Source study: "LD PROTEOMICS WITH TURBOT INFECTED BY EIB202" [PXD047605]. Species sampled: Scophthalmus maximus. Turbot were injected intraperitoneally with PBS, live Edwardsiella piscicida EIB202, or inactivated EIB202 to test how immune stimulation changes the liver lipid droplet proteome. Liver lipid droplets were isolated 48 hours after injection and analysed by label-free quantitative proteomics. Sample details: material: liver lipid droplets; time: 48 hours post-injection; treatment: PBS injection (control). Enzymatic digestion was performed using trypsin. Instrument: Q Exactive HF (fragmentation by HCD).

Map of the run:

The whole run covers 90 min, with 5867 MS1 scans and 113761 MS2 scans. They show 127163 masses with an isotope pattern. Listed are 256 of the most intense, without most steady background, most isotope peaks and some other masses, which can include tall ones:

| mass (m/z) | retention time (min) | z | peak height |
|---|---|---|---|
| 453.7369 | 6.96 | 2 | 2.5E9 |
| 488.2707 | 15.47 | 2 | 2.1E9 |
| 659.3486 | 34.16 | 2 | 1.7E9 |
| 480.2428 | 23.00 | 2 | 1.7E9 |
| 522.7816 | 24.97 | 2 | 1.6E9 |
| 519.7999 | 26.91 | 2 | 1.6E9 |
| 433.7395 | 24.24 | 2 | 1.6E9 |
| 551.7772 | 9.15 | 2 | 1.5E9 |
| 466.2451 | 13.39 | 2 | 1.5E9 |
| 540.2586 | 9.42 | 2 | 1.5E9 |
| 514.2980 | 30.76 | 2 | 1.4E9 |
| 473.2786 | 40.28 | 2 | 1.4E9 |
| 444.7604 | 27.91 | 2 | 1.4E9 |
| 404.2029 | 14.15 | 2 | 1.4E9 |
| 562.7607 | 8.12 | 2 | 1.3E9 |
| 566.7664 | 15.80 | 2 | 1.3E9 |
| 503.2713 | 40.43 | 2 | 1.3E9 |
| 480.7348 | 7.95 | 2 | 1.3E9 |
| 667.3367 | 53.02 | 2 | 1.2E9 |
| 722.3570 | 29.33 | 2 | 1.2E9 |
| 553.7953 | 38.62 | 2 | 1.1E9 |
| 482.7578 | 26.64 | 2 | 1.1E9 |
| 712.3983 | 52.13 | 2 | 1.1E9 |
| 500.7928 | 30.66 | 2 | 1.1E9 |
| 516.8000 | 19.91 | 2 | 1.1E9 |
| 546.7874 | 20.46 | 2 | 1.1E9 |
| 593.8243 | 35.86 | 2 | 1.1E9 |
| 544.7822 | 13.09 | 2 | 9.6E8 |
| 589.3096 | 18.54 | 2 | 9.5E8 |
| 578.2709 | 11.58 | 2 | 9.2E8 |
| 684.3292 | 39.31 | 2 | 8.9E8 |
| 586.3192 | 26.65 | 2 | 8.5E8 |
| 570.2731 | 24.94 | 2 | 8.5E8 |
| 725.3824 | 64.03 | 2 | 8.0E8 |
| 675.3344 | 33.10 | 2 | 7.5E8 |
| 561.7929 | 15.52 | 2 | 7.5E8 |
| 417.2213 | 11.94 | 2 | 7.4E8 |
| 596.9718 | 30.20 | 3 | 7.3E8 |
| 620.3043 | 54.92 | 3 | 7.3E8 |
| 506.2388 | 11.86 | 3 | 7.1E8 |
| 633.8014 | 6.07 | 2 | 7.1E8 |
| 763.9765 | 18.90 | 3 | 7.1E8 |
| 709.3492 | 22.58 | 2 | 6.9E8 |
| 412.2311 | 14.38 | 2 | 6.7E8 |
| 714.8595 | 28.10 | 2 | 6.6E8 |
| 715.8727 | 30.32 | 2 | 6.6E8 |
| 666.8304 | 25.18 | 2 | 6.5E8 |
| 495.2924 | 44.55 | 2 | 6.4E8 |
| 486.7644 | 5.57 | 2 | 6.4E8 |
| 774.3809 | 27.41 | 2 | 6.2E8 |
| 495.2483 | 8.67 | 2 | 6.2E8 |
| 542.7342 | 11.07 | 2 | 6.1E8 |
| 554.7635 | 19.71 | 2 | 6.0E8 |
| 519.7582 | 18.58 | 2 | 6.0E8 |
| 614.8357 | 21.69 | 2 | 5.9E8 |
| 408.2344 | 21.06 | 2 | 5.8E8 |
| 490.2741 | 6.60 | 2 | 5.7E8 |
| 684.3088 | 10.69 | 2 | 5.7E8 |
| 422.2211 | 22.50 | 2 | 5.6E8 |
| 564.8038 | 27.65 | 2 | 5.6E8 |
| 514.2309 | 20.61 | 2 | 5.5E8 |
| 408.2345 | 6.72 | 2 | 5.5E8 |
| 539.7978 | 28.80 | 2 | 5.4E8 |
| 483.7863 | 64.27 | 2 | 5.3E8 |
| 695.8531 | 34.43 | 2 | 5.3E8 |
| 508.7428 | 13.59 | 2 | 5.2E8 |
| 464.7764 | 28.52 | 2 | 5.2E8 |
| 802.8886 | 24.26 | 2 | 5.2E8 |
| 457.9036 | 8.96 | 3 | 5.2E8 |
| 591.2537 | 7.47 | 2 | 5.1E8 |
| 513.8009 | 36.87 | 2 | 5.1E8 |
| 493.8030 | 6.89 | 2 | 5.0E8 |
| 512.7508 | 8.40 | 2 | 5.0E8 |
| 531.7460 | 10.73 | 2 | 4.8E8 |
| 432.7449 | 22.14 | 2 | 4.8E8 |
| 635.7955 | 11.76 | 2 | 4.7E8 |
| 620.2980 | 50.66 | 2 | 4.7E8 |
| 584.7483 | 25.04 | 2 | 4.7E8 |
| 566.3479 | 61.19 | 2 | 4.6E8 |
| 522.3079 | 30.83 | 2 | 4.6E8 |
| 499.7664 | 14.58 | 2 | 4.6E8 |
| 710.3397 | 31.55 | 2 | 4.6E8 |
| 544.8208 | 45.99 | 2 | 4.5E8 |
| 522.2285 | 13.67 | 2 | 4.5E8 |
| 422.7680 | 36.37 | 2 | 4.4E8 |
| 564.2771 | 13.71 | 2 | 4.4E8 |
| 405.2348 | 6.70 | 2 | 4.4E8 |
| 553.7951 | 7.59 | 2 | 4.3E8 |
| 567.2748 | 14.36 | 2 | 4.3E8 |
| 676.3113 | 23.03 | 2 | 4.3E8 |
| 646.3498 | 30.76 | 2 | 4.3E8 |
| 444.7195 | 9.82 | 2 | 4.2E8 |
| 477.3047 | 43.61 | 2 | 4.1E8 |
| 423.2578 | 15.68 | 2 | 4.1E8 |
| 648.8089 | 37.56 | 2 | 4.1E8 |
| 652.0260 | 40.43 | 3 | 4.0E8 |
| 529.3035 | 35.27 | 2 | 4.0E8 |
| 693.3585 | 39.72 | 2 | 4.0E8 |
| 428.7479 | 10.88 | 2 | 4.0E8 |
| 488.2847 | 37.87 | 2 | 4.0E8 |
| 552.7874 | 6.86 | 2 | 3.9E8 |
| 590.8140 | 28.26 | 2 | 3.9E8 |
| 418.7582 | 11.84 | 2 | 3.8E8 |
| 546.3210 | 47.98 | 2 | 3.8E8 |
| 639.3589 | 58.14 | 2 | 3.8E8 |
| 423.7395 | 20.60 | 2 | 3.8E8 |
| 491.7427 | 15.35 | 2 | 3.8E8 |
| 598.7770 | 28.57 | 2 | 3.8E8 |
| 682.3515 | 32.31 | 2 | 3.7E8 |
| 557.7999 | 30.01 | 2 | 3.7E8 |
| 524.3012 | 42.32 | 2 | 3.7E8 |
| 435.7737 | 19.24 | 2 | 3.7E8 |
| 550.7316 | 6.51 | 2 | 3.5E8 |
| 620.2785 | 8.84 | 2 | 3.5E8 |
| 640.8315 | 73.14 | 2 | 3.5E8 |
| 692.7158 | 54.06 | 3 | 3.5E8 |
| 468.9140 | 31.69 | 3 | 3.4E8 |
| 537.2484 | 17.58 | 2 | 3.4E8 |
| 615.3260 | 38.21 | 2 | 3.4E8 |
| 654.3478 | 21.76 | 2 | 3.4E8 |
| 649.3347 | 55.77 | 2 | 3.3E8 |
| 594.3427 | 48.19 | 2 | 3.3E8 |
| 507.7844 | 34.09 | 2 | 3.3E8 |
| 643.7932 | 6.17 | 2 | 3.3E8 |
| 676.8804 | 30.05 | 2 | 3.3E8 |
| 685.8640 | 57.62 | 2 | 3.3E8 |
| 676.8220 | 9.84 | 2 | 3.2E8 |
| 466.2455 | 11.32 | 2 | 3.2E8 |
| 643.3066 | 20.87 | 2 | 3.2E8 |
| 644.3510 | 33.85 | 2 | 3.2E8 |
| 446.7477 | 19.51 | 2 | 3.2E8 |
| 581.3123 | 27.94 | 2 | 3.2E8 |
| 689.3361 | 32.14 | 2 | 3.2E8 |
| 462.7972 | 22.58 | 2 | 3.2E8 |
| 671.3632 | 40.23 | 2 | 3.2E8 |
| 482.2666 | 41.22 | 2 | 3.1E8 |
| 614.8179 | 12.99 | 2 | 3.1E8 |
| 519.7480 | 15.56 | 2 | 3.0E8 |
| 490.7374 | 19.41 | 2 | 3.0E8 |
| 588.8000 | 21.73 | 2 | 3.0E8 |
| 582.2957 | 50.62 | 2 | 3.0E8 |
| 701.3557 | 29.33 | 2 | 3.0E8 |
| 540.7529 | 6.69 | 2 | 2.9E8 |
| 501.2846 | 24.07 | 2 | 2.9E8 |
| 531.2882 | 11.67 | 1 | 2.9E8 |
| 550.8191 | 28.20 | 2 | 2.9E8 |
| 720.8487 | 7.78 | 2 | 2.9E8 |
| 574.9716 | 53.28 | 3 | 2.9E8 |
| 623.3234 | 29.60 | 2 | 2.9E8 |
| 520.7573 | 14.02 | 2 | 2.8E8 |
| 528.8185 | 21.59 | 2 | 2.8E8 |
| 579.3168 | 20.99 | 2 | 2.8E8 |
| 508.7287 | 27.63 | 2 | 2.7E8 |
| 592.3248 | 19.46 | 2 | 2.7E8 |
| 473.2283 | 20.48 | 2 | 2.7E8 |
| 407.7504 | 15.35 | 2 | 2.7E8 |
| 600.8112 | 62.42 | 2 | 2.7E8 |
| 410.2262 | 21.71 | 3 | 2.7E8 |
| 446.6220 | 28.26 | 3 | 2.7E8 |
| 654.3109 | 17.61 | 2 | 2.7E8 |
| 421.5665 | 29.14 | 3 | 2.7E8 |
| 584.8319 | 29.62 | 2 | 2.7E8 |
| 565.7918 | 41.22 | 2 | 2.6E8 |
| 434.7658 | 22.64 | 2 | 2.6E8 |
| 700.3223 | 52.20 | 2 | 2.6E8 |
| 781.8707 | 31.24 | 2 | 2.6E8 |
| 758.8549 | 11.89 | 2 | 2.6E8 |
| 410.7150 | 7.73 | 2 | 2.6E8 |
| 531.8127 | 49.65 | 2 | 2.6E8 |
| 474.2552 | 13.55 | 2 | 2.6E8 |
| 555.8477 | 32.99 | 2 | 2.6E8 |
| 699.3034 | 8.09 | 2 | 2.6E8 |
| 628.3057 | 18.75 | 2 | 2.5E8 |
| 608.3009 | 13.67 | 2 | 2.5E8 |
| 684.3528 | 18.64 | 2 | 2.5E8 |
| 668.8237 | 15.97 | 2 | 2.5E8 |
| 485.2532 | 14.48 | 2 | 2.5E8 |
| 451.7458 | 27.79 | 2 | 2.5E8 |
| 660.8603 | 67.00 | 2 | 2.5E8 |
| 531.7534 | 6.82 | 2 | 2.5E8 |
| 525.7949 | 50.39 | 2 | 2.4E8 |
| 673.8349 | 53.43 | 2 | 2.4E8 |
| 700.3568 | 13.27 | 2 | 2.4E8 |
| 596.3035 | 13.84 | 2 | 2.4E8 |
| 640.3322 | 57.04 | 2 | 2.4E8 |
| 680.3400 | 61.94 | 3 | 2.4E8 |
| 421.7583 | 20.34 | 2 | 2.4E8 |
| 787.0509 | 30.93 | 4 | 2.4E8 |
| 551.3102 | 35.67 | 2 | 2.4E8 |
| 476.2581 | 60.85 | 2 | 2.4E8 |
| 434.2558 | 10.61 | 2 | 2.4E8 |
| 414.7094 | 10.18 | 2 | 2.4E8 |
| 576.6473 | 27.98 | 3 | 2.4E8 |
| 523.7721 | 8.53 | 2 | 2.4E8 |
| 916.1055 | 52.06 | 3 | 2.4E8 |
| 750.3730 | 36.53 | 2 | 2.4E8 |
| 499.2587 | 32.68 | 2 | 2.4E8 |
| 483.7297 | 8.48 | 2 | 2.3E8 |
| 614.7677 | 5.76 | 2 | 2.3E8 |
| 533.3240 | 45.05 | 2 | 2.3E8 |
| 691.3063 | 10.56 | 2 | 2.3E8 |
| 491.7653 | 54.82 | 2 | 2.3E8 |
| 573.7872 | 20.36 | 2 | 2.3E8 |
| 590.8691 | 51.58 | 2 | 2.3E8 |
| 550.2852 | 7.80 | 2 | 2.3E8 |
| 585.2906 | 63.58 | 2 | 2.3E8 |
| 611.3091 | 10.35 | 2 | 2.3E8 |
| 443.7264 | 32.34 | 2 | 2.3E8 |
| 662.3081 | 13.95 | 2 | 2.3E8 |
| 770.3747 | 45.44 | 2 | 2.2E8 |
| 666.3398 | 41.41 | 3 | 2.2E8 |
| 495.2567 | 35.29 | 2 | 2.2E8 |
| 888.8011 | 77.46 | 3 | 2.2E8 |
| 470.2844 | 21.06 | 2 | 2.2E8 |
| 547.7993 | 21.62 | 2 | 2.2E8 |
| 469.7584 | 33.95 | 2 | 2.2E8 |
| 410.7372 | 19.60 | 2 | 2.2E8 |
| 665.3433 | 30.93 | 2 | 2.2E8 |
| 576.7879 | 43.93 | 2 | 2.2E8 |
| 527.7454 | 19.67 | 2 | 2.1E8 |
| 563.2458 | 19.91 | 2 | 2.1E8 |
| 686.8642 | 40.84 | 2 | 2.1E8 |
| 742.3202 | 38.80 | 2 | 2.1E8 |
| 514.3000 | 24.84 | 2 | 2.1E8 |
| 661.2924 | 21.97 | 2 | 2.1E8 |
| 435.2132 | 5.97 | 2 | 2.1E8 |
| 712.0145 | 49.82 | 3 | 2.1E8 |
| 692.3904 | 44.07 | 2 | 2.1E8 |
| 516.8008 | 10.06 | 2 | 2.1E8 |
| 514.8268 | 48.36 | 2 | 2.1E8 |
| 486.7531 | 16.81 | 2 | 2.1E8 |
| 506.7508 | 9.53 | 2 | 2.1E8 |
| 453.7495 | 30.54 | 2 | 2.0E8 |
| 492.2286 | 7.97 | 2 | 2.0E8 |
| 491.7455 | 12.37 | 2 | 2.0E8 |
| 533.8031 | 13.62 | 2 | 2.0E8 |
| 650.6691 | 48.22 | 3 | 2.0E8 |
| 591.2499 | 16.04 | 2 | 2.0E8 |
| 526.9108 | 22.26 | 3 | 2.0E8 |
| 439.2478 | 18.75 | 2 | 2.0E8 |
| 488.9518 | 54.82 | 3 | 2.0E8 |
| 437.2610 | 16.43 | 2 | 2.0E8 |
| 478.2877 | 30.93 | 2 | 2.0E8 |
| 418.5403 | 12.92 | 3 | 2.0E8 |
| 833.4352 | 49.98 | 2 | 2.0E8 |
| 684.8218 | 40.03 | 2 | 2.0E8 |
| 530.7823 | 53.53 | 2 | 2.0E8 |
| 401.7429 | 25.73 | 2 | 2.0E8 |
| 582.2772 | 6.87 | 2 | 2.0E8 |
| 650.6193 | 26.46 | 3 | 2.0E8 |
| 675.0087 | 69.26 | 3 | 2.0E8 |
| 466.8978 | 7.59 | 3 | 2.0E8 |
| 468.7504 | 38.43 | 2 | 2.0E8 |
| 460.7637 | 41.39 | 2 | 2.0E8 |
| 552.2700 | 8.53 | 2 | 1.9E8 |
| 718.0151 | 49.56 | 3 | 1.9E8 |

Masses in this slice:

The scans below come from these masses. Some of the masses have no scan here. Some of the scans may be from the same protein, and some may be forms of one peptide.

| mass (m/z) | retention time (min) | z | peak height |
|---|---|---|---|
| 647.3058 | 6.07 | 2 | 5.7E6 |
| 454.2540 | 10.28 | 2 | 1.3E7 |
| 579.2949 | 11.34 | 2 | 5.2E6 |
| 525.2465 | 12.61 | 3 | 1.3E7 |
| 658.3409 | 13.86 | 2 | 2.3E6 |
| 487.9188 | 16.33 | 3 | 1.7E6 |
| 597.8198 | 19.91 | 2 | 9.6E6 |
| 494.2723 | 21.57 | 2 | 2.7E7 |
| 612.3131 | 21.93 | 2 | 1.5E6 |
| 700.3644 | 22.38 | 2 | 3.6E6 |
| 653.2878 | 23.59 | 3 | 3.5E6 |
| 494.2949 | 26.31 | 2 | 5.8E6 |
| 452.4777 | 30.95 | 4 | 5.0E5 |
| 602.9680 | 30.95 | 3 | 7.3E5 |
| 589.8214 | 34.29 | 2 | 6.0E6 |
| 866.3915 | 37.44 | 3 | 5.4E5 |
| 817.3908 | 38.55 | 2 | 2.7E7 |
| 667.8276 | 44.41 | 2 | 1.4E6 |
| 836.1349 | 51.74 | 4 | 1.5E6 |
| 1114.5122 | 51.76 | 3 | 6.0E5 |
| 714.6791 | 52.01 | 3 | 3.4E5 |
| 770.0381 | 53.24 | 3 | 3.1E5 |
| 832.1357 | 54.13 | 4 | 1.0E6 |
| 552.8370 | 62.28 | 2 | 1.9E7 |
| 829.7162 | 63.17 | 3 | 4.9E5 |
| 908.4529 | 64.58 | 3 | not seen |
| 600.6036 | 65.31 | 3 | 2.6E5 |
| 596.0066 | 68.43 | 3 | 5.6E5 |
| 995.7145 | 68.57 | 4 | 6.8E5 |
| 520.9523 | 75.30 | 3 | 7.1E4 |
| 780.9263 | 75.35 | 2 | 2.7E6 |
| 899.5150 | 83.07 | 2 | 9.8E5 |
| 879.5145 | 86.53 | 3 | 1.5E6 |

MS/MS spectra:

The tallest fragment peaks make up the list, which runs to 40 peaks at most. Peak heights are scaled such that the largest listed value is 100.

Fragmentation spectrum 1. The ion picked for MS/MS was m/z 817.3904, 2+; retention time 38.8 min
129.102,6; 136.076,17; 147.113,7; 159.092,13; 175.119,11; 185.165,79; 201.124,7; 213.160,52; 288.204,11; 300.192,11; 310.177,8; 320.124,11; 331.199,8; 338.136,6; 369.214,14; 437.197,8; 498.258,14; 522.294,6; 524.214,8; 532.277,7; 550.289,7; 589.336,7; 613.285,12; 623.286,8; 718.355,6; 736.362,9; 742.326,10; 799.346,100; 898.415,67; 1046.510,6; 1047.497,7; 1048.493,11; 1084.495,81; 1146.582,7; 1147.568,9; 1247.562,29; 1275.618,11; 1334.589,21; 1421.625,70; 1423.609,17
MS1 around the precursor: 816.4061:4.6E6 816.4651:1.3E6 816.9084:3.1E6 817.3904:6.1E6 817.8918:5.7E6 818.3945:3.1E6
Matched peaks: y1 147.113 | y2 310.177 | y4 498.258 | y5 613.285 | y6 742.326 | y7 799.346 | y8 898.415 | y9 1084.495 | y10 1247.562 | y11 1334.589 | y12 1421.625 | b2 213.160 | b3 300.192 | b5 550.289 | b6 736.362 | y1-H2O 129.102 | b4-H2O 369.214 | b5-H2O 532.277 | b6-H2O 718.355 | a2 185.165 | a5 522.294 | int(LS) 201.124 | int(SSY-H2O) 320.124 | int(SSY) 338.136 | int(SSYW) 524.214 | Imm-Y 136.076 | Imm-W 159.092
Candidate: VLSSYWVGEDSTYK (99%)

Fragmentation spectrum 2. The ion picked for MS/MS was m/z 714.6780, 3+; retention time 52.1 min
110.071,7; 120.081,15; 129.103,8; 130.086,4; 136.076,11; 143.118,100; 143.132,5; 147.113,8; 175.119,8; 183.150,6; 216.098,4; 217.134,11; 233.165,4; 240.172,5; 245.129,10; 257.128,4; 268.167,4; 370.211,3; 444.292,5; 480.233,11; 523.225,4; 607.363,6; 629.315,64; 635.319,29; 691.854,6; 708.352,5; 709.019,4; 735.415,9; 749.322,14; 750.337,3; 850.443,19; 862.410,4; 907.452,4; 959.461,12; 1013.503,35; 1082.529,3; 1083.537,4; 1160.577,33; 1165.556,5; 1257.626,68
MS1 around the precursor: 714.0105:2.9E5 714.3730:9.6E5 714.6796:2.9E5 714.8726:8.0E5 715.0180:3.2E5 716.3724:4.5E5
Matched peaks: y1 175.119 | y6 749.322 | y7 862.410 | y8 959.461 | y8^2 480.233 | b2 216.098 | b10 1082.529 | b11-H2O 1165.556 | p-NH3^3 709.019 | Imm-H 110.071 | b10 iso1 1083.537
Candidate: TNMLLHLDGSTPIC[Carbamidomethyl]EDIGR (85%)

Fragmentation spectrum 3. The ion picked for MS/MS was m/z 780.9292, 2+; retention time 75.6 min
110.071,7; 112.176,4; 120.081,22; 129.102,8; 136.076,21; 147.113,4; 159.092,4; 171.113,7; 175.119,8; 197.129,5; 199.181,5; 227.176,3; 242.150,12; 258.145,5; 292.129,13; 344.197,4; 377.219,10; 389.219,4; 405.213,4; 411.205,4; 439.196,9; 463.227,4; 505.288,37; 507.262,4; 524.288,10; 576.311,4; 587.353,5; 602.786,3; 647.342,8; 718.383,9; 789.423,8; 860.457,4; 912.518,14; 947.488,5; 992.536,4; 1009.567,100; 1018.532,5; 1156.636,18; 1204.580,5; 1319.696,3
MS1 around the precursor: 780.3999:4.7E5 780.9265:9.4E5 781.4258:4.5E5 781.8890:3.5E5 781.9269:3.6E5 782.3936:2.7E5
Matched peaks: y1 175.119 | y5 587.353 | y8 912.518 | y9 1009.567 | y9^2 505.288 | y10 1156.636 | y11 1319.696 | b2 171.113 | b3 242.150 | b4 405.213 | y9-NH3 992.536 | a4 377.219 | int(GAY) 292.129 | int(GAYF) 439.196 | Imm-F 120.081 | Imm-Y 136.076
Candidate: IGAYFPPLDLEGLR (90%)

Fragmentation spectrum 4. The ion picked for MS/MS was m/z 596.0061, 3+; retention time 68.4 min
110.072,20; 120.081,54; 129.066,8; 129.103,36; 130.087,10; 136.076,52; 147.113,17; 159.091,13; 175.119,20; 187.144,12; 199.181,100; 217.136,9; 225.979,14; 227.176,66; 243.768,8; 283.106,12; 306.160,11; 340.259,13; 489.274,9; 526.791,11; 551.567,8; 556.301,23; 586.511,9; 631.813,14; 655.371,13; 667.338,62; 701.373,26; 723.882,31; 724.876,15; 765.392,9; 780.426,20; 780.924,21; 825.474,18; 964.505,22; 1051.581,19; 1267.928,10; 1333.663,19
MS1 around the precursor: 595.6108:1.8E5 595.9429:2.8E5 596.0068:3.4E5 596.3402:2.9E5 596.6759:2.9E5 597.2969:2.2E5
Matched peaks: y1 147.113 | y11 1333.663 | y11^2 667.338 | y12^2 723.882 | y13^2 780.426 | b2 227.176 | b3 340.259 | y1-H2O 129.103 | y1-NH3 130.087 | a2 199.181 | y13^2 iso1 780.924
Candidate: LLLLILGC[Carbamidomethyl]AVQC[Carbamidomethyl]ERK (80%)

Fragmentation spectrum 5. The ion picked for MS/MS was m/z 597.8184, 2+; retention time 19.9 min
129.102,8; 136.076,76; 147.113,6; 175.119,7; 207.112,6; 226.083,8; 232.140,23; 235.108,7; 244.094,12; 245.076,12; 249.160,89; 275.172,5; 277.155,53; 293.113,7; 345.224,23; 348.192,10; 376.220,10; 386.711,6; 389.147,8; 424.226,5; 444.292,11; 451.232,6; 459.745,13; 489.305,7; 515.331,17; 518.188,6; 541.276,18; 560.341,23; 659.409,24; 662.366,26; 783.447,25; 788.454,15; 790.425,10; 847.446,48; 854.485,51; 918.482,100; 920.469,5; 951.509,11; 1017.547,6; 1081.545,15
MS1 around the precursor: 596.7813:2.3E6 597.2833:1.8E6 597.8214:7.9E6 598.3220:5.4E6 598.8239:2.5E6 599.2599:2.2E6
Matched peaks: y1 175.119 | y2 232.140 | y3 345.224 | y4 444.292 | y5 515.331 | y6 662.366 | y7 790.425 | y8 847.446 | y8^2 424.226 | y9 918.482 | y9^2 459.745 | y10 1081.545 | y10^2 541.276 | b2 277.155 | b3 348.192 | y8-CH4SO 783.447 | y9-CH4SO 854.485 | y9-NH3^2 451.232 | y10-CH4SO 1017.547 | a2 249.160 | int(YA-CO) 207.112 | int(YA) 235.108 | Imm-Y 136.076
Candidate: IYAGQM[Oxidation]AVLGR (99%)
Apparently also in the isolation window: ENYEVALTQK, 2+, precursor 597.80. Ions: y1 147.113 | b2 244.094 | y2 275.172 | y3 376.220 | y4 489.305 | y5 560.341 | y6 659.409 | y7 788.454 | y8 951.509

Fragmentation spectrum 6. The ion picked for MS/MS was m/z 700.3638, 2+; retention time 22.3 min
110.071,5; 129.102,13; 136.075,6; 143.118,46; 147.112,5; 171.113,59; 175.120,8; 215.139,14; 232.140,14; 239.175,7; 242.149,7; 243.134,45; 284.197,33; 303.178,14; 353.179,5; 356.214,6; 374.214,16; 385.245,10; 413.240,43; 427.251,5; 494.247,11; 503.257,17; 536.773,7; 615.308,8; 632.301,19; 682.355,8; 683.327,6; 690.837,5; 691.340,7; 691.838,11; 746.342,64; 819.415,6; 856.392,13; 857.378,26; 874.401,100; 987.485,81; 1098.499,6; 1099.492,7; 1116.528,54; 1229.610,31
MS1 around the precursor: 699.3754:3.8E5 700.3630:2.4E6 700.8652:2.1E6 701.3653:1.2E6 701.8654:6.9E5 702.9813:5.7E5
Matched peaks: y1 175.120 | y2 232.140 | y3 303.178 | y4 374.214 | y5 503.257 | y6 632.301 | y7 746.342 | y8 874.401 | y9 987.485 | y9^2 494.247 | y10 1116.528 | y11 1229.610 | y11^2 615.308 | b2 171.113 | b3 284.197 | b4 413.240 | y8-H2O 856.392 | y8-NH3 857.378 | y10-NH3 1099.492 | a2 143.118 | a4 385.245 | int(LE-CO) 215.139 | int(IQ) 242.149 | int(LE) 243.134
Candidate: AVLEIQNEEAAGR (99%)

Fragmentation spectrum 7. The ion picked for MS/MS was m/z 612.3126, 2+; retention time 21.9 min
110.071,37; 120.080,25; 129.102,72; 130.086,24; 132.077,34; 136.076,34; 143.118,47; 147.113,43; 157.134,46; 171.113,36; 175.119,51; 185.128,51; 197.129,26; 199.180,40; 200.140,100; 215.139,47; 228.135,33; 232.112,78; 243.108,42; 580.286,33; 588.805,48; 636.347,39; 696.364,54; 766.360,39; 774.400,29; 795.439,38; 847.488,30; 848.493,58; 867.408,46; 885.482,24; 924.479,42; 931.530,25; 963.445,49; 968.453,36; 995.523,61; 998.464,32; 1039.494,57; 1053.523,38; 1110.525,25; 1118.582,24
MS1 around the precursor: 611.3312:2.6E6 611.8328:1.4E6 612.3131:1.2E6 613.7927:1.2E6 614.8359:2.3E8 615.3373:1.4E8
Matched peaks: y1 175.119 | y4 580.286 | y5 766.360 | y6 867.408 | y7 968.453 | y8 1039.494 | y9 1110.525 | b2 185.128 | a2 157.134 | Imm-Y 136.076
Candidate: LAATTWNYQR (99%)

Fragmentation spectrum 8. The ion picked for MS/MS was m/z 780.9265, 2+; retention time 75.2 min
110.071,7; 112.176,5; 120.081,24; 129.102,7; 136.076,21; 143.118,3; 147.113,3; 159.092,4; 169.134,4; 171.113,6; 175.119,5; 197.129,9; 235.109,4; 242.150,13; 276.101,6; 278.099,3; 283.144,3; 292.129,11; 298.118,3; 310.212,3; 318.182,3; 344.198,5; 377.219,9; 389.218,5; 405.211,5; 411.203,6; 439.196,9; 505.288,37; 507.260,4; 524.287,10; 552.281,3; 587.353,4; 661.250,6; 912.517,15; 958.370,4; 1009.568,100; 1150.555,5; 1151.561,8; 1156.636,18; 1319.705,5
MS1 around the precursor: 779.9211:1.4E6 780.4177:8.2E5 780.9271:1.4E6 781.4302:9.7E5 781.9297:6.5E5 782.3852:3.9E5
The same precursor as scan 3 and at about the same time. The peaks in common include scan 3's b4, y1, y5, y8, y9, y9^2, y10 and y11.
Matched peaks: y1 175.119 | y5 587.353 | y8 912.517 | y9 1009.568 | y9^2 505.288 | y10 1156.636 | y11 1319.705 | b2 171.113 | b3 242.150 | b4 405.211 | b5 552.281 | a2 143.118 | a4 377.219 | a5 524.287 | int(AY) 235.109 | int(GAY) 292.129 | int(GAYF) 439.196 | Imm-F 120.081 | Imm-Y 136.076
Candidate: IGAYFPPLDLEGLR (99%)

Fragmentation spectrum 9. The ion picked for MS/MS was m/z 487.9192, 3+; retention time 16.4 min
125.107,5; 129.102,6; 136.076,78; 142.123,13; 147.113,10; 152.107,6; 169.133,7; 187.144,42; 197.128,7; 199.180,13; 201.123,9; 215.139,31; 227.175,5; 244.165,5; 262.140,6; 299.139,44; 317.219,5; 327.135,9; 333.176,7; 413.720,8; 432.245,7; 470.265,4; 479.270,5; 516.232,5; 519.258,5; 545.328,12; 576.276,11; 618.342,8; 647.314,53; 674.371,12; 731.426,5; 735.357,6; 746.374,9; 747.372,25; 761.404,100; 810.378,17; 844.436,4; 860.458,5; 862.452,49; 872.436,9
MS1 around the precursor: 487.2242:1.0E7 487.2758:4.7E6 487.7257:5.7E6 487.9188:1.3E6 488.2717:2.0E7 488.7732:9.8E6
Matched peaks: y5 735.357 | Imm-Y 136.076
Candidate: RPC[Carbamidomethyl]LLSPYHYR (60%)
Apparently also in the isolation window: YYAGWADK, 2+, precursor 487.22. Ions: y1 147.113 | y2 262.140 | b2 327.135 | y3 333.176 | y4 519.258 | y5 576.276 | y6 647.314 | y7 810.378

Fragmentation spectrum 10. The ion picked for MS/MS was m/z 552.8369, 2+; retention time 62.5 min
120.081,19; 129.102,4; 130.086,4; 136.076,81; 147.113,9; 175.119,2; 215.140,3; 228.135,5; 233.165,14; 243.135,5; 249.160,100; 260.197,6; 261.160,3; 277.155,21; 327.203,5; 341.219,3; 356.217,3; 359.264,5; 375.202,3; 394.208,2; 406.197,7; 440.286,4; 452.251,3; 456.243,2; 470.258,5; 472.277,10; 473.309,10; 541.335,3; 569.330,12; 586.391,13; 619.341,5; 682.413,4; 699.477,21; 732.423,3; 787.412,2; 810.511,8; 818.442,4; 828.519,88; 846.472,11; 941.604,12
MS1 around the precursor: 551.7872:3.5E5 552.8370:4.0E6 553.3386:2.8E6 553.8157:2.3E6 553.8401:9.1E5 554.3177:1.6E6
Matched peaks: y1 147.113 | y2 260.197 | y3 359.264 | y4 473.309 | y5 586.391 | y6 699.477 | y7 828.519 | y8 941.604 | b2 277.155 | b3 406.197 | y1-H2O 129.102 | y1-NH3 130.086 | y7-H2O 810.511 | a2 249.160 | int(IE-CO) 215.140 | int(LN) 228.135 | int(IE) 243.135 | int(LNV) 327.203 | int(LLN) 341.219 | int(IEL) 356.217 | int(LLNV) 440.286 | int(ELLN) 470.258 | Imm-Y 136.076
Candidate: YIELLNVIK (99%)
Apparently also in the isolation window: FINLFPEVK, 2+, precursor 553.82. Ions: b2 261.160 | b3 375.202 | y4 472.277 | y5 619.341 | y7 846.472

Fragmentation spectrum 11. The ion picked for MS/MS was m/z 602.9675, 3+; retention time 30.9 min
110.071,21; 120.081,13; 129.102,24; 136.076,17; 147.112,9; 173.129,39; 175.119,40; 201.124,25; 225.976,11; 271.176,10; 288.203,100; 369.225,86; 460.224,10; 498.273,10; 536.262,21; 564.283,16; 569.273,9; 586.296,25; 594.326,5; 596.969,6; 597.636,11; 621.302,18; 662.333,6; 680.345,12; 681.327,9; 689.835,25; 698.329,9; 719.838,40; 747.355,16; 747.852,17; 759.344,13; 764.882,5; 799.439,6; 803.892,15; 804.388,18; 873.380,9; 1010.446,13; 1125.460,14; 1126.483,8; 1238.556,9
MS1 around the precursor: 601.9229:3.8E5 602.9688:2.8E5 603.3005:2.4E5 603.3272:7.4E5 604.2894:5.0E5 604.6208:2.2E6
Matched peaks: y1 175.119 | y3 369.225 | y9^2 564.283 | y10^2 621.302 | y11^2 689.835 | y12^2 747.355 | y13^2 803.892 | y13^3 536.262 | b2 201.124 | b6 680.345 | b11^2 662.333 | b12^2 719.838 | y11-NH3^2 681.327 | a2 173.129 | p-H2O^3 596.969 | int(PFQDRD) 759.344 | Imm-H 110.071 | Imm-F 120.081 | y12^2 iso1 747.852 | y13^2 iso1 804.388
Candidate: SLLDHNPFQDRDPPR (99%)

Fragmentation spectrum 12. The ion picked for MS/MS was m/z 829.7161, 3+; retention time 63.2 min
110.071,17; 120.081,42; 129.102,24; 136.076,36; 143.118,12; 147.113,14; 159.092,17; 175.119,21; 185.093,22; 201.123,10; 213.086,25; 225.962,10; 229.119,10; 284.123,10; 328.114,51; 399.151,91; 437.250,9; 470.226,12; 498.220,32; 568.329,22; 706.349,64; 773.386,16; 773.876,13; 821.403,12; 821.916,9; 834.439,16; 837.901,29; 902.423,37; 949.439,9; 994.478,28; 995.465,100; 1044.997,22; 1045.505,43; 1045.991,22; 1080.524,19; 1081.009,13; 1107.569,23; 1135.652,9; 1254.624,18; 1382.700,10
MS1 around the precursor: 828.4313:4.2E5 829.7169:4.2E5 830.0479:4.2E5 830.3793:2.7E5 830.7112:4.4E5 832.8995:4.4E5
Matched peaks: y1 175.119 | y3 437.250 | y6 706.349 | y7 834.439 | y8 994.478 | y9 1107.569 | y10 1254.624 | y11 1382.700 | y12^2 773.386 | y13^2 837.901 | y14^2 902.423 | y15^2 995.465 | y16^2 1044.997 | y17^2 1080.524 | b2 213.086 | b3 328.114 | b4 399.151 | b5 498.220 | a2 185.093 | a5 470.226 | int(PDA) 284.123 | Imm-F 120.081 | Imm-Y 136.076 | Imm-W 159.092 | y16^2 iso1 1045.505
Candidate: DPDAVWEEYQFLC[Carbamidomethyl]KPGDVYR (99%)

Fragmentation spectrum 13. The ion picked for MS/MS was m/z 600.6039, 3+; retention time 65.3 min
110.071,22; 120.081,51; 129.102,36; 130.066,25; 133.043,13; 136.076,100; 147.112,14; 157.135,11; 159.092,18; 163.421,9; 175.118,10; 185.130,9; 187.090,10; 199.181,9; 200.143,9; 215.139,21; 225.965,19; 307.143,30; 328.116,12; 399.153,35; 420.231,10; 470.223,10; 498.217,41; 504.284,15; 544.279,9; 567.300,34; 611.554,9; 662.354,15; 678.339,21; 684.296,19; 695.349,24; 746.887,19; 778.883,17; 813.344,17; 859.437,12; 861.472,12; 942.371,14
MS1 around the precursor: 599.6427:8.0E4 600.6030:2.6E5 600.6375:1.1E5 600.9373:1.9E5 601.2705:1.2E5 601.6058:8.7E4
Relative to scan 12, the neutral mass is about 687.34 Da lighter. The peaks in common include scan 12's b3, b4 and b5. Moved by the same mass: scan 12's y8 to 307.143 (y2 here), y9 to 420.231 (y3 here), y10 to 567.300 (y4 here), y11 to 695.349 (y5 here).
Matched peaks: y1 147.112 | y2 307.143 | y3 420.231 | y4 567.300 | y5 695.349 | b3 328.116 | b4 399.153 | b5 498.217 | b6 684.296 | b7 813.344 | b8 942.371 | y1-H2O 129.102 | y5-NH3 678.339 | a5 470.223 | Imm-F 120.081 | Imm-C(cam) 133.043 | Imm-Y 136.076 | Imm-W 159.092
Candidate: DPDAVWEEYQFLC[Carbamidomethyl]K (99%)

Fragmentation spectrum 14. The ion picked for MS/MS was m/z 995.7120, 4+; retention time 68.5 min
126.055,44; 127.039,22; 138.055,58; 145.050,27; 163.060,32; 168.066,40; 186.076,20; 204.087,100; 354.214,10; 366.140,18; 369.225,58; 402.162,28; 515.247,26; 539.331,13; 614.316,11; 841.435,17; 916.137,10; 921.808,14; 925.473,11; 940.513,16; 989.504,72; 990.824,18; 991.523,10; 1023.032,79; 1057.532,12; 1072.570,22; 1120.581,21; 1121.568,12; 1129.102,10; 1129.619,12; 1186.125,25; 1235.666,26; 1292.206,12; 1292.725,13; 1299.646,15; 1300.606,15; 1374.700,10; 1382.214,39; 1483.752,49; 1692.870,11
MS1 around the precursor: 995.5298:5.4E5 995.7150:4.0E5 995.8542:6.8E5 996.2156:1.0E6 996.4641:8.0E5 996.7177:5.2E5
Matched peaks: no ion series assigned
Candidate: unidentified

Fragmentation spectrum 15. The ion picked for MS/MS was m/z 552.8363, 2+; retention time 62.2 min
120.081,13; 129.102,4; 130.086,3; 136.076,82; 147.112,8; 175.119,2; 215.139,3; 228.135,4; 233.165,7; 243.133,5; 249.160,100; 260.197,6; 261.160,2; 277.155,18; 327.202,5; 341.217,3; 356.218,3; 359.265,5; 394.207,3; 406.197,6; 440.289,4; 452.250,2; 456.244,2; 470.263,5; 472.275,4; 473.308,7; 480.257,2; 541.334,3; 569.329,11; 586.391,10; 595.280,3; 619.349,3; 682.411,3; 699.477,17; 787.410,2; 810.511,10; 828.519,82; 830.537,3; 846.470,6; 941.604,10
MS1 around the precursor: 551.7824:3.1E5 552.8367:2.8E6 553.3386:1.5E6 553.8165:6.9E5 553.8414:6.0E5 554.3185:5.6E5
Same precursor as scan 10 and at about the same time. Shared peaks include that scan's y1, y2, y3, y4, y5, y6, y7 and y8.
Matched peaks: y1 147.112 | y2 260.197 | y3 359.265 | y4 473.308 | y5 586.391 | y6 699.477 | y7 828.519 | y8 941.604 | b2 277.155 | b3 406.197 | y1-H2O 129.102 | y1-NH3 130.086 | y7-H2O 810.511 | a2 249.160 | int(IE-CO) 215.139 | int(LN) 228.135 | int(IE) 243.133 | int(LNV) 327.202 | int(LLN) 341.217 | int(IEL) 356.218 | int(LLNV) 440.289 | int(ELLN) 470.263 | Imm-Y 136.076
Candidate: YIELLNVIK (99%)

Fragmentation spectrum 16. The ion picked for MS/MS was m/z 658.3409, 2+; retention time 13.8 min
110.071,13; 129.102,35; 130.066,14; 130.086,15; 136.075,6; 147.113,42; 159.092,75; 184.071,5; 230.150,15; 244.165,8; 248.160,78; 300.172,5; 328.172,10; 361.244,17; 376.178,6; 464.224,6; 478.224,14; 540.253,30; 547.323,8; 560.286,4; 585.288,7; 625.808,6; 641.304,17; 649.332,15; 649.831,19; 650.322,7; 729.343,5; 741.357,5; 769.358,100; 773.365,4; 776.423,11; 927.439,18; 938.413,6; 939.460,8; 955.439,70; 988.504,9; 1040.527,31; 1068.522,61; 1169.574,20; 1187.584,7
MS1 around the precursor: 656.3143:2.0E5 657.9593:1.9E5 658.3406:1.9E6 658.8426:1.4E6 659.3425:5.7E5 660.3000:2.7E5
Matched peaks: y1 147.113 | y2 248.160 | y3 361.244 | y4 547.323 | y6 776.423 | y8 988.504 | b2 328.172 | b4 540.253 | b5 641.304 | b6 769.358 | b7 955.439 | b7^2 478.224 | b8 1068.522 | b9 1169.574 | b9^2 585.288 | y1-H2O 129.102 | y1-NH3 130.086 | y2-H2O 230.150 | b6-H2O^2 376.178 | b7-NH3 938.413 | a7 927.439 | a8 1040.527 | p-H2O^2 649.332 | p-NH3^2 649.831 | int(WI) 300.172 | int(PDTQWI) 741.357 | Imm-W 159.092
Candidate: [Carbamidomethyl]-RNPDTQWITK (70%)

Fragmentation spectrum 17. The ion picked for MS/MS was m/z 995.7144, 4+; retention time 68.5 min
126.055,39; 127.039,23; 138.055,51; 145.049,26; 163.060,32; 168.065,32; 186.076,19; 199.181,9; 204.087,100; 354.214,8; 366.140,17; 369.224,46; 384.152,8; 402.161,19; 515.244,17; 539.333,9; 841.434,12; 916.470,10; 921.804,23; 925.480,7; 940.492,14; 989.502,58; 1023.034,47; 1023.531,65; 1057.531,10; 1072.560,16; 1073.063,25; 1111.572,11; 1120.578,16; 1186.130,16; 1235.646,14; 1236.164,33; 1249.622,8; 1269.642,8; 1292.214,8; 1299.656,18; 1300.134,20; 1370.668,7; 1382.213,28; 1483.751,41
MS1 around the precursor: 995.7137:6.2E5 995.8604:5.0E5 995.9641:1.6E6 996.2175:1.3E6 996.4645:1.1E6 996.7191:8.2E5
Matched peaks: no ion series assigned
Candidate: unidentified

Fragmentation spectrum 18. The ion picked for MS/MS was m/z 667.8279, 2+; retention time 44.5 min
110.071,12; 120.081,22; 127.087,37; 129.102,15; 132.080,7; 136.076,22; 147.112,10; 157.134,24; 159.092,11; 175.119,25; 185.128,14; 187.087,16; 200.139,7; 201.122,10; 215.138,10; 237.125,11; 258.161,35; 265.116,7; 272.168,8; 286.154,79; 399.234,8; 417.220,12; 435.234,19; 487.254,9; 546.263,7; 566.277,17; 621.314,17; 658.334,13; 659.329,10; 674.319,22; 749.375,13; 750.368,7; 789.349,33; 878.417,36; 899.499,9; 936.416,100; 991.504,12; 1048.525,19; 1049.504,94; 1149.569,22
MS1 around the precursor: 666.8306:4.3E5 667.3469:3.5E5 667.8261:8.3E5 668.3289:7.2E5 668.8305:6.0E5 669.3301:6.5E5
Matched peaks: y1 175.119 | y5 417.220 | y6 546.263 | y7 674.319 | y8 789.349 | y9 936.416 | y10 1049.504 | b2 286.154 | a2 258.161 | Imm-F 120.081 | Imm-W 159.092
Candidate: VWIFDQEGGGAR (99%)
Apparently also in the isolation window: ALTGIEQWPYR, 2+, precursor 667.35. Ions: b2 185.128 | y3 435.234 | y4 621.314 | y5 749.375 | y6 878.417 | y7 991.504 | y8 1048.525 | y9 1149.569

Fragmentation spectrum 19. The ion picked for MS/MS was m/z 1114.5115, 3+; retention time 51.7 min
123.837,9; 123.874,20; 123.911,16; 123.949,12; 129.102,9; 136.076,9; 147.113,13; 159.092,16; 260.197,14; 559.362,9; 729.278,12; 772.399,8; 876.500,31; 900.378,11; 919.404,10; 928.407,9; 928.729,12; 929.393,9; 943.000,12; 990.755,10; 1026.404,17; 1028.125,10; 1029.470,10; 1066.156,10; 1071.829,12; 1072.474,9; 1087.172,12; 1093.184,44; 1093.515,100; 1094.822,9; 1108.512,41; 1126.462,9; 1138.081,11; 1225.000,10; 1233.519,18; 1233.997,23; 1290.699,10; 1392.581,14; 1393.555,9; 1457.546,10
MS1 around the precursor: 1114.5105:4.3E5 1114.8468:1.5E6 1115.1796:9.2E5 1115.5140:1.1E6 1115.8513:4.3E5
Matched peaks: y1 147.113 | y2 260.197 | y4 559.362 | y7 876.500 | y11 1290.699 | y17^2 943.000 | b11 1457.546 | b11^2 729.278 | b15^2 900.378 | b17^2 1026.404 | b19^2 1126.462 | b21^2 1233.519 | y1-H2O 129.102 | b21-NH3^2 1225.000 | p-CH4SO^3 1093.184 | p-H2O^3 1108.512 | Imm-Y 136.076 | Imm-W 159.092 | p-CH4SO^3 iso1 1093.515
Candidate: EFRDDEM[Oxidation]EHHDTGLAHDAETLPGYWLLK (90%)

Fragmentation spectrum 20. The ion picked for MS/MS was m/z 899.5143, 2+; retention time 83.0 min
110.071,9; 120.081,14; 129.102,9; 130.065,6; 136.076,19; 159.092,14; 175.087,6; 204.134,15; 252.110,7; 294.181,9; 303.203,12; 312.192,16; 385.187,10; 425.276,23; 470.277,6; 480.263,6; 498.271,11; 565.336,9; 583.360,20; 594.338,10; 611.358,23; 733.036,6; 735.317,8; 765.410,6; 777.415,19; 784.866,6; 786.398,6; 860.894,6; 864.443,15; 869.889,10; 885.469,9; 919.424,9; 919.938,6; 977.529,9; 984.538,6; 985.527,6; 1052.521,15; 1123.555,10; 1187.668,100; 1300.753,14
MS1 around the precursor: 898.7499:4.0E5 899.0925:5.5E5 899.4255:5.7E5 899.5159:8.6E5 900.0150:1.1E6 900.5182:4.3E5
Matched peaks: no ion series assigned
Candidate: no peptide assigned

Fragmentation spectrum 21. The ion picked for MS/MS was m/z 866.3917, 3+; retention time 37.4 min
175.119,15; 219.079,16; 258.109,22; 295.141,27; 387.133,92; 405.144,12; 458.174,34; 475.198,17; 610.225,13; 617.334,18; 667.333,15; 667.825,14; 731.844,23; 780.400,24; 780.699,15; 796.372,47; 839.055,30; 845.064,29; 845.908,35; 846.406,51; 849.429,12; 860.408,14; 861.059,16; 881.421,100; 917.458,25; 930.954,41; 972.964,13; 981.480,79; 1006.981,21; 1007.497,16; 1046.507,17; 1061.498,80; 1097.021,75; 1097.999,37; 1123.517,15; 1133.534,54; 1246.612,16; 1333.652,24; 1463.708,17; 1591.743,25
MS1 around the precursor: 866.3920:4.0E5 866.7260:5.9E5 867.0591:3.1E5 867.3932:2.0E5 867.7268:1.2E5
Matched peaks: y1 175.119 | y5 617.334 | y6 780.400 | y7 917.458 | y8 1046.507 | y9 1133.534 | y10 1246.612 | y11 1333.652 | y11^2 667.333 | y12^2 731.844 | y13 1591.743 | y13^2 796.372 | y14^2 845.908 | y15^2 881.421 | y16^2 930.954 | y17^2 981.480 | y18^2 1061.498 | y19^2 1097.021 | b3 258.109 | b4 405.144 | y17-NH3^2 972.964 | b4-H2O 387.133 | b5-H2O 458.174 | p-CH4SO^3 845.064 | int(AM[Oxidation]) 219.079 | y14^2 iso1 846.406
Candidate: EGAM[Oxidation]AC[Carbamidomethyl]TVAVEESISEHYNSQIR (99%)

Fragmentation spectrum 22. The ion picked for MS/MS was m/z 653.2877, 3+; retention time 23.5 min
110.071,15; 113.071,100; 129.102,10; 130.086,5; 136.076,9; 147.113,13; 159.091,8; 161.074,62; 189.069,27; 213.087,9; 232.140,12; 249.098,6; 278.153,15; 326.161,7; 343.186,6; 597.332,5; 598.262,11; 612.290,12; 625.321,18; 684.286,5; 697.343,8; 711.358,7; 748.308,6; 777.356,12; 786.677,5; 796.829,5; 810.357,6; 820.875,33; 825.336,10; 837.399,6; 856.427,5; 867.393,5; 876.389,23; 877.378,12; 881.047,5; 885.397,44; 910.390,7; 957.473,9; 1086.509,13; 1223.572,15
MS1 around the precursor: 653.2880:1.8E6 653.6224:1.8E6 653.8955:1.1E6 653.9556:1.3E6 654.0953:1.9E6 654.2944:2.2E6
Matched peaks: no ion series assigned
Candidate: none found

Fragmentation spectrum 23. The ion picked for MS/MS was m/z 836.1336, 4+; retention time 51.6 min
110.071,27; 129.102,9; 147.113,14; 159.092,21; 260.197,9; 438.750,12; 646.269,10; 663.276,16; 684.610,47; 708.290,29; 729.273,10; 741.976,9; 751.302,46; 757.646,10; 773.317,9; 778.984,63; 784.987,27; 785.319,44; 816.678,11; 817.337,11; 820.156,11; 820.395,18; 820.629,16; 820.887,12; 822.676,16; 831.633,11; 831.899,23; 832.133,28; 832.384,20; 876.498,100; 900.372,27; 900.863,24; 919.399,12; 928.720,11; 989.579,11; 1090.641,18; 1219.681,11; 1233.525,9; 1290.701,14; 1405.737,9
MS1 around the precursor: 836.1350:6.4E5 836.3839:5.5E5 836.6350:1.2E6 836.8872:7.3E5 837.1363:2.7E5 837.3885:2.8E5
The same neutral mass as scan 19, at another charge and at about the same time. The peaks in common include scan 19's b11^2, b15^2, b21^2, y1, y2, y7 and y11.
Matched peaks: y1 147.113 | y2 260.197 | y7 876.498 | y7^2 438.750 | y8 989.579 | y9 1090.641 | y10 1219.681 | y11 1290.701 | y12 1405.737 | b5 663.276 | b11^2 729.273 | b15^2 900.372 | b16^3 646.269 | b17^3 684.610 | b18^3 708.290 | b19^3 751.302 | b20^3 784.987 | b21^2 1233.525 | b21^3 822.676 | y1-H2O 129.102 | p-H2O^4 831.633 | Imm-H 110.071 | Imm-W 159.092 | b20^3 iso1 785.319
Candidate: EFRDDEM[Oxidation]EHHDTGLAHDAETLPGYWLLK (90%)

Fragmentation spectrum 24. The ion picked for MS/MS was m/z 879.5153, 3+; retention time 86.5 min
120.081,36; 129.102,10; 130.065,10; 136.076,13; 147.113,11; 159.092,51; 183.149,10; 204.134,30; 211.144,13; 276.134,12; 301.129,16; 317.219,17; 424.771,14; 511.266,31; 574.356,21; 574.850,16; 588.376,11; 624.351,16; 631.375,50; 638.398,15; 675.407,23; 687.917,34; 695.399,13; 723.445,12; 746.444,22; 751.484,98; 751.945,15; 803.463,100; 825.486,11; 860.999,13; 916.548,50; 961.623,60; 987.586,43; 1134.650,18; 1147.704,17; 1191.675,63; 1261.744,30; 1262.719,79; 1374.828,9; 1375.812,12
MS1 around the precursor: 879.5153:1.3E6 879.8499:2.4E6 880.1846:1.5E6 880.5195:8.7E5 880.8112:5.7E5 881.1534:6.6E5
Matched peaks: y1 147.113 | y2 204.134 | y3 317.219 | y6 588.376 | y7 675.407 | y8 746.444 | y9 803.463 | y10 916.548 | y11 987.586 | y12 1134.650 | y13 1191.675 | y14 1262.719 | y15 1375.812 | b6 638.398 | b7 751.484 | b8^2 424.771 | b9 961.623 | b10 1147.704 | b10^2 574.356 | b11 1261.744 | b11^2 631.375 | b12 1374.828 | b12^2 687.917 | b13^2 723.445 | b14^2 751.945 | b15^2 825.486 | b16^2 860.999 | y1-H2O 129.102 | b2-NH3^2 120.081 | int(LP-CO) 183.149 | int(LP) 211.144 | int(AGF) 276.134 | int(WN) 301.129 | int(PLWN) 511.266 | int(PLWNI) 624.351 | Imm-W 159.092
Candidate: VRPTALLPLWNIAGFALGASSALLGK (99%)

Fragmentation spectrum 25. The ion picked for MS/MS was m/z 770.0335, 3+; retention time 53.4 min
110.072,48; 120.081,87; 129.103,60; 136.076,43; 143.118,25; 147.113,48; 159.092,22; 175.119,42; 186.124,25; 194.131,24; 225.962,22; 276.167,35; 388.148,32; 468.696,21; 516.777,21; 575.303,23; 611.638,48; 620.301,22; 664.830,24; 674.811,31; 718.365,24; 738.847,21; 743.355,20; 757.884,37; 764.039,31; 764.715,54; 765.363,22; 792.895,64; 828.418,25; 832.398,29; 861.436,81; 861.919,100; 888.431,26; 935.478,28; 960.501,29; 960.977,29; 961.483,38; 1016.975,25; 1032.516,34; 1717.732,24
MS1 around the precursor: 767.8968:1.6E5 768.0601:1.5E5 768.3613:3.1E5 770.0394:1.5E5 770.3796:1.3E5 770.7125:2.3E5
Matched peaks: no ion series assigned
Candidate: no peptide assigned

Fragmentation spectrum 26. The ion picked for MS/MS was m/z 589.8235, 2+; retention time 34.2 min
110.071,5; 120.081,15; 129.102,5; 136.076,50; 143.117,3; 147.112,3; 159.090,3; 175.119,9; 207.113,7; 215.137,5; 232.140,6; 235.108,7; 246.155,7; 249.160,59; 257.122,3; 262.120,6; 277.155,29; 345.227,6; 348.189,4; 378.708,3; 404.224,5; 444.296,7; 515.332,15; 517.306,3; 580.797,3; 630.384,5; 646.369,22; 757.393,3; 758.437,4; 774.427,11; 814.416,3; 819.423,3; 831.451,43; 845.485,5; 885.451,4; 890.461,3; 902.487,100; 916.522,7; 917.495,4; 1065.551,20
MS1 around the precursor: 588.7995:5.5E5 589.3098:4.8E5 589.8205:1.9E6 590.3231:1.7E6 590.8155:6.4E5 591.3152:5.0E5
Compared with scan 5, this peptide measures about 15.99 Da lighter. Recurring here: scan 5's b2, b3, y1, y2, y3, y4 and y5. Shifted by that mass: scan 5's y6 to 646.369, y7 to 774.427, y8 to 831.451, y9 to 902.487, y10 to 1065.551.
Matched peaks: y1 175.119 | y2 232.140 | y3 345.227 | y4 444.296 | y5 515.332 | y6 646.369 | y7 774.427 | y8 831.451 | y9 902.487 | y10 1065.551 | b2 277.155 | b3 348.189 | y8-NH3 814.416 | y9-NH3 885.451 | a2 249.160 | int(YA-CO) 207.113 | int(YA) 235.108 | Imm-Y 136.076
Candidate: IYAGQMAVLGR (99%)
Apparently also in the isolation window: FNASQLITQR, 2+, precursor 589.32. Ions: b2 262.120 | y3 404.224 | y4 517.306 | y7 845.485 | y8 916.522

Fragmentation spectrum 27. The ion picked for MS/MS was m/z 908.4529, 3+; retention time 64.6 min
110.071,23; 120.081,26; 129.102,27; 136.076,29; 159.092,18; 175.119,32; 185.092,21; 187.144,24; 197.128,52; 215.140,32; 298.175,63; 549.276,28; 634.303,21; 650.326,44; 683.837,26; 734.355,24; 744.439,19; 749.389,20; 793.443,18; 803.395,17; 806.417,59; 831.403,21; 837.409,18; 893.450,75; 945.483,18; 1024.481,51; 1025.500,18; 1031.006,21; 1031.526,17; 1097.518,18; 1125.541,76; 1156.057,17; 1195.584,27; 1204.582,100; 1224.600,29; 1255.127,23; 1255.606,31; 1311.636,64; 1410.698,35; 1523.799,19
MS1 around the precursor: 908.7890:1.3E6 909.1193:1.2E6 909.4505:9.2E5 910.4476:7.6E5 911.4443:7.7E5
Matched peaks: no ion series assigned
Candidate: no peptide assigned

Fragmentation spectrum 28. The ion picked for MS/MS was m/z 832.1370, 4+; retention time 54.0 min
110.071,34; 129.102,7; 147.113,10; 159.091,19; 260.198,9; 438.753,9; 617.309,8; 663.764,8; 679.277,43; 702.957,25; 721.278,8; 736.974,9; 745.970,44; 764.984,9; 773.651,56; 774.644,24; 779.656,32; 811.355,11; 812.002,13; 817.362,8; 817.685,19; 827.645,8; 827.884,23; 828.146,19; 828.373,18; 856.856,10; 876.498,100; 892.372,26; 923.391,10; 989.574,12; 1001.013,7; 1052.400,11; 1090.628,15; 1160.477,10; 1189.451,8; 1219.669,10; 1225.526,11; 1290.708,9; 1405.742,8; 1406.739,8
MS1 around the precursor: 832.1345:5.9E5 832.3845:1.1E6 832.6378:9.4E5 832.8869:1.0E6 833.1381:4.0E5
Relative to scan 23, the neutral mass is about 15.99 Da lighter. Recurring here: scan 23's y2, y7, y7^2, y8, y9, y10, y11 and y12. Shifted by that mass, divided by the ion's charge: that scan's b11^2 to 721.278, b15^2 to 892.372, b17^3 to 679.277, b18^3 to 702.957, b19^3 to 745.970.
Matched peaks: y1 147.113 | y2 260.198 | y7 876.498 | y7^2 438.753 | y8 989.574 | y9 1090.628 | y10 1219.669 | y11 1290.708 | y12 1405.742 | b8 1052.400 | b9 1189.451 | b10^2 663.764 | b11^2 721.278 | b14^2 856.856 | b15^2 892.372 | b17^3 679.277 | b18^3 702.957 | b19^3 745.970 | b20^3 779.656 | b21^2 1225.526 | b21^3 817.362 | y1-H2O 129.102 | b20-NH3^2 1160.477 | p-H2O^4 827.645 | p-NH3^4 827.884 | int(PGYWL) 617.309 | Imm-H 110.071 | Imm-W 159.091 | y12 iso1 1406.739
Candidate: EFRDDEMEHHDTGLAHDAETLPGYWLLK (99%)

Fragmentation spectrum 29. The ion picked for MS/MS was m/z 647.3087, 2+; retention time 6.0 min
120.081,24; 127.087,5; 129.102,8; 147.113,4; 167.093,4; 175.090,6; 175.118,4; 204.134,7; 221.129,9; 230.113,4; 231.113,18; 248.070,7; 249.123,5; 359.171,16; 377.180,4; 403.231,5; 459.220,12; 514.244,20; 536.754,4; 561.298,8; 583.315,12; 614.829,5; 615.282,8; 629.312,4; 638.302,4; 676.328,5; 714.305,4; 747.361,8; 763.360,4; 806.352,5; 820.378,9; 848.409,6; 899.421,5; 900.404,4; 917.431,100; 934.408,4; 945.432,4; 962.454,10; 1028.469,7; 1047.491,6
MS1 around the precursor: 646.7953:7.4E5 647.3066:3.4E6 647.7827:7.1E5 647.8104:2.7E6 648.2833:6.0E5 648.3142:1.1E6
Matched peaks: y1 147.113 | y2 204.134 | y4 403.231 | y6 561.298 | y7 676.328 | y8 763.360 | y9 820.378 | y10 917.431 | y10^2 459.220 | b2 249.123 | b3 377.180 | y1-H2O 129.102 | y10-H2O 899.421 | y10-NH3 900.404 | y11-NH3 1028.469 | y11-H2O^2 514.244 | b2-H2O 231.113 | b3-H2O 359.171 | a2 221.129 | p-H2O^2 638.302 | int(TQ) 230.113 | Imm-F 120.081
Candidate: FTQPGSDSAAQGK (99%)

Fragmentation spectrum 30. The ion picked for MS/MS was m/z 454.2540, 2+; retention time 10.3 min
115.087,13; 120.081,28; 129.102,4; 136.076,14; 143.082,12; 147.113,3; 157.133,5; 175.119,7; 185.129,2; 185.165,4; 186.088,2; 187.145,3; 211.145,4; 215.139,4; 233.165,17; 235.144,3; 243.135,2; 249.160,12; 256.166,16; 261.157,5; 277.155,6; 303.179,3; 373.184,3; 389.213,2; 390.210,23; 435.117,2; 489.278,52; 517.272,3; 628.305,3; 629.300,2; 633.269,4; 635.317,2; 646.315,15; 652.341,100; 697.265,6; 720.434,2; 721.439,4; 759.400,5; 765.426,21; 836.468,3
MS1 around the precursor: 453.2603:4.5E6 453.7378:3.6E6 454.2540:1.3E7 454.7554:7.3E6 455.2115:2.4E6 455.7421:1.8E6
Matched peaks: y1 175.119 | y2 303.179 | y3 390.210 | y4 489.278 | y5 652.341 | y6 765.426 | y7 836.468 | b2 143.082 | b3 256.166 | y3-NH3 373.184 | y5-NH3 635.317 | a2 115.087 | int(AI-CO) 157.133 | int(AI) 185.129 | int(IY-CO) 249.160 | int(IY) 277.155 | Imm-Y 136.076
Candidate: AAIYVSQR (99%)
Apparently also in the isolation window: FLEQQNK, 2+, precursor 453.74. Ions: y1 147.113 | b2 261.157 | y3 389.213 | y4 517.272 | y5 646.315 | y6 759.400

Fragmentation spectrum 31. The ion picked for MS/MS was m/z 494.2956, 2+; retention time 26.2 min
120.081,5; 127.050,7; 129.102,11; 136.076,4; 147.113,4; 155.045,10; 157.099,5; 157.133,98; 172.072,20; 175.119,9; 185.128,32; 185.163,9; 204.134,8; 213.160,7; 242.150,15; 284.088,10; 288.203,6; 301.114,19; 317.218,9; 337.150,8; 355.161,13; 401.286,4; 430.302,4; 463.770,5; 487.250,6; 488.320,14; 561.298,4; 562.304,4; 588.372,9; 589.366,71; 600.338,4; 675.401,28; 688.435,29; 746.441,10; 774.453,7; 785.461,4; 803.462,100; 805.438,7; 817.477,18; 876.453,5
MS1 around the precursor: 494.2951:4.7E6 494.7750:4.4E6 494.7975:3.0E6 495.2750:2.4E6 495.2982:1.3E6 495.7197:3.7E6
Against scan 24, this peptide measures about 1648.95 Da lighter. The peaks in common include that scan's y1, y2, y3, y6, y7, y8 and y9.
Matched peaks: y1 147.113 | y2 204.134 | y3 317.218 | y4 430.302 | y6 588.372 | y7 675.401 | y8 746.441 | y9 803.462 | b2 185.128 | b3 242.150 | b6 487.250 | y1-H2O 129.102 | a2 157.133
Candidate: ALGASSALLGK (99%)

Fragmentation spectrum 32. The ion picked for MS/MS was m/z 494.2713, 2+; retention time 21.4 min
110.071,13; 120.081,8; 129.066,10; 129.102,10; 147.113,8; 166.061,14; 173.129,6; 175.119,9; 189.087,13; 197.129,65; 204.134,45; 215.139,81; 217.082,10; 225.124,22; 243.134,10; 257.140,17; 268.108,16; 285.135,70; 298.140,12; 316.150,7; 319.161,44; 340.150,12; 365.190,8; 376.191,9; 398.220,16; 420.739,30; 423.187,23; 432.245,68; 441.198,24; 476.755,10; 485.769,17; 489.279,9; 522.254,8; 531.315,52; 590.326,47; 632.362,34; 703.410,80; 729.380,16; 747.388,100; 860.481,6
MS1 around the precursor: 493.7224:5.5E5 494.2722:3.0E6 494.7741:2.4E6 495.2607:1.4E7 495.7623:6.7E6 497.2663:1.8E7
Matched peaks: y1 175.119 | y4 376.191 | y5 489.279 | y6 590.326 | y7 703.410 | y8^2 420.739 | b2 285.135 | b3 398.220 | a2 257.140 | Imm-H 110.071 | Imm-F 120.081
Candidate: FHLTIGGSR (99%)

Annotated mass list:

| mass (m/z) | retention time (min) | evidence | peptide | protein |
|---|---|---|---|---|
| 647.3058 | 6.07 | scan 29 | FTQPGSDSAAQGK | lmf1 |
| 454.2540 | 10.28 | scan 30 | AAIYVSQR | COQ7 |
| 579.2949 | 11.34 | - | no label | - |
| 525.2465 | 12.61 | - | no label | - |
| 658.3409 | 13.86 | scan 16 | [Carbamidomethyl]-RNPDTQWITK (uncertain) | RPL15, if the peptide is right |
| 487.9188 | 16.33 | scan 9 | RPC[Carbamidomethyl]LLSPYHYR (uncertain) | lmf1, if the peptide is right |
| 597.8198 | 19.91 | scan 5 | IYAGQM[Oxidation]AVLGR | COQ7 |
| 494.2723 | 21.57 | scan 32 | FHLTIGGSR | RPL15 |
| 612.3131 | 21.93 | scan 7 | LAATTWNYQR | Putative WD repeat-containing protein 36 (A0A2U9CE54) |
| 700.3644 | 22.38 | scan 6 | AVLEIQNEEAAGR | lmf1 |
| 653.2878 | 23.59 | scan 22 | no label | - |
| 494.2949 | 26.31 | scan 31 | ALGASSALLGK | COQ7 |
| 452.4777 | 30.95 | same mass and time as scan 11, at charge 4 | SLLDHNPFQDRDPPR | lmf1 |
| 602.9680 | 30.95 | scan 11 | SLLDHNPFQDRDPPR | lmf1 |
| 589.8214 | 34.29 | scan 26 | IYAGQMAVLGR | COQ7 |
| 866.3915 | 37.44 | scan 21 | EGAM[Oxidation]AC[Carbamidomethyl]TVAVEESISEHYNSQIR | COQ7 |
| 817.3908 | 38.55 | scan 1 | VLSSYWVGEDSTYK | RPL15 |
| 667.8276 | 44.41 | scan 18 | VWIFDQEGGGAR | Putative WD repeat-containing protein 36 (A0A2U9CE54) |
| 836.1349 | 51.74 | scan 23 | EFRDDEM[Oxidation]EHHDTGLAHDAETLPGYWLLK | COQ7 |
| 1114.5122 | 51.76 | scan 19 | EFRDDEM[Oxidation]EHHDTGLAHDAETLPGYWLLK | COQ7 |
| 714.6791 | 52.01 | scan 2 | TNMLLHLDGSTPIC[Carbamidomethyl]EDIGR | PMPCB |
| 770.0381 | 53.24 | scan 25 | no label | - |
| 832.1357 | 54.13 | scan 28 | EFRDDEMEHHDTGLAHDAETLPGYWLLK | COQ7 |
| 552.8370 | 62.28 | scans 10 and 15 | YIELLNVIK | COQ7 |
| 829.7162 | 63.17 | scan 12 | DPDAVWEEYQFLC[Carbamidomethyl]KPGDVYR | lmf1 |
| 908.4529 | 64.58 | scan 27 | no label | - |
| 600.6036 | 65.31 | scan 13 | DPDAVWEEYQFLC[Carbamidomethyl]K | lmf1 |
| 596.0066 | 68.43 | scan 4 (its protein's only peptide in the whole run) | LLLLILGC[Carbamidomethyl]AVQC[Carbamidomethyl]ERK (uncertain) | CCDC88C, if the peptide is right (rests on one peptide) |
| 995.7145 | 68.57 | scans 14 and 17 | no label | - |
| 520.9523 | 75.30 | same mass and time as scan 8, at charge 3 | IGAYFPPLDLEGLR | lmf1 |
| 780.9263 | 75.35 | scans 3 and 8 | IGAYFPPLDLEGLR | lmf1 |
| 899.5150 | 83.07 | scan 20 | no label | - |
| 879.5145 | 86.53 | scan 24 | VRPTALLPLWNIAGFALGASSALLGK | COQ7 |

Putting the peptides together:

- Scans 1 and 32: 2 peptides of Ribosomal protein L15 (RPL15, A0A2U9BL68). These scans cover residues 115-128 and 180-188 of its 204 residues. Scan 16 may belong here too.
- Scans 3, 6, 8, 11, 12, 13 and 29: 6 peptides of Lipase maturation factor (lmf1, A0A8D2ZW49). These scans cover residues 349-361, 439-458, 504-518, 529-541 and 548-561 of its 579 residues. Scan 9 may belong here too.
- Scans 5, 10, 15, 19, 21, 23, 24, 26, 28, 30 and 31: 7 peptides of 5-demethoxyubiquinone hydroxylase, mitochondrial (COQ7, A0A2U9BPU5). These scans cover residues 70-80, 110-158, 168-204 and 213-220 of its 221 residues.
- Scans 7 and 18: 2 peptides of Putative WD repeat-containing protein 36 (SMAX5B_006871, A0A2U9CE54). These scans cover residues 298-309 and 408-417 of its 888 residues.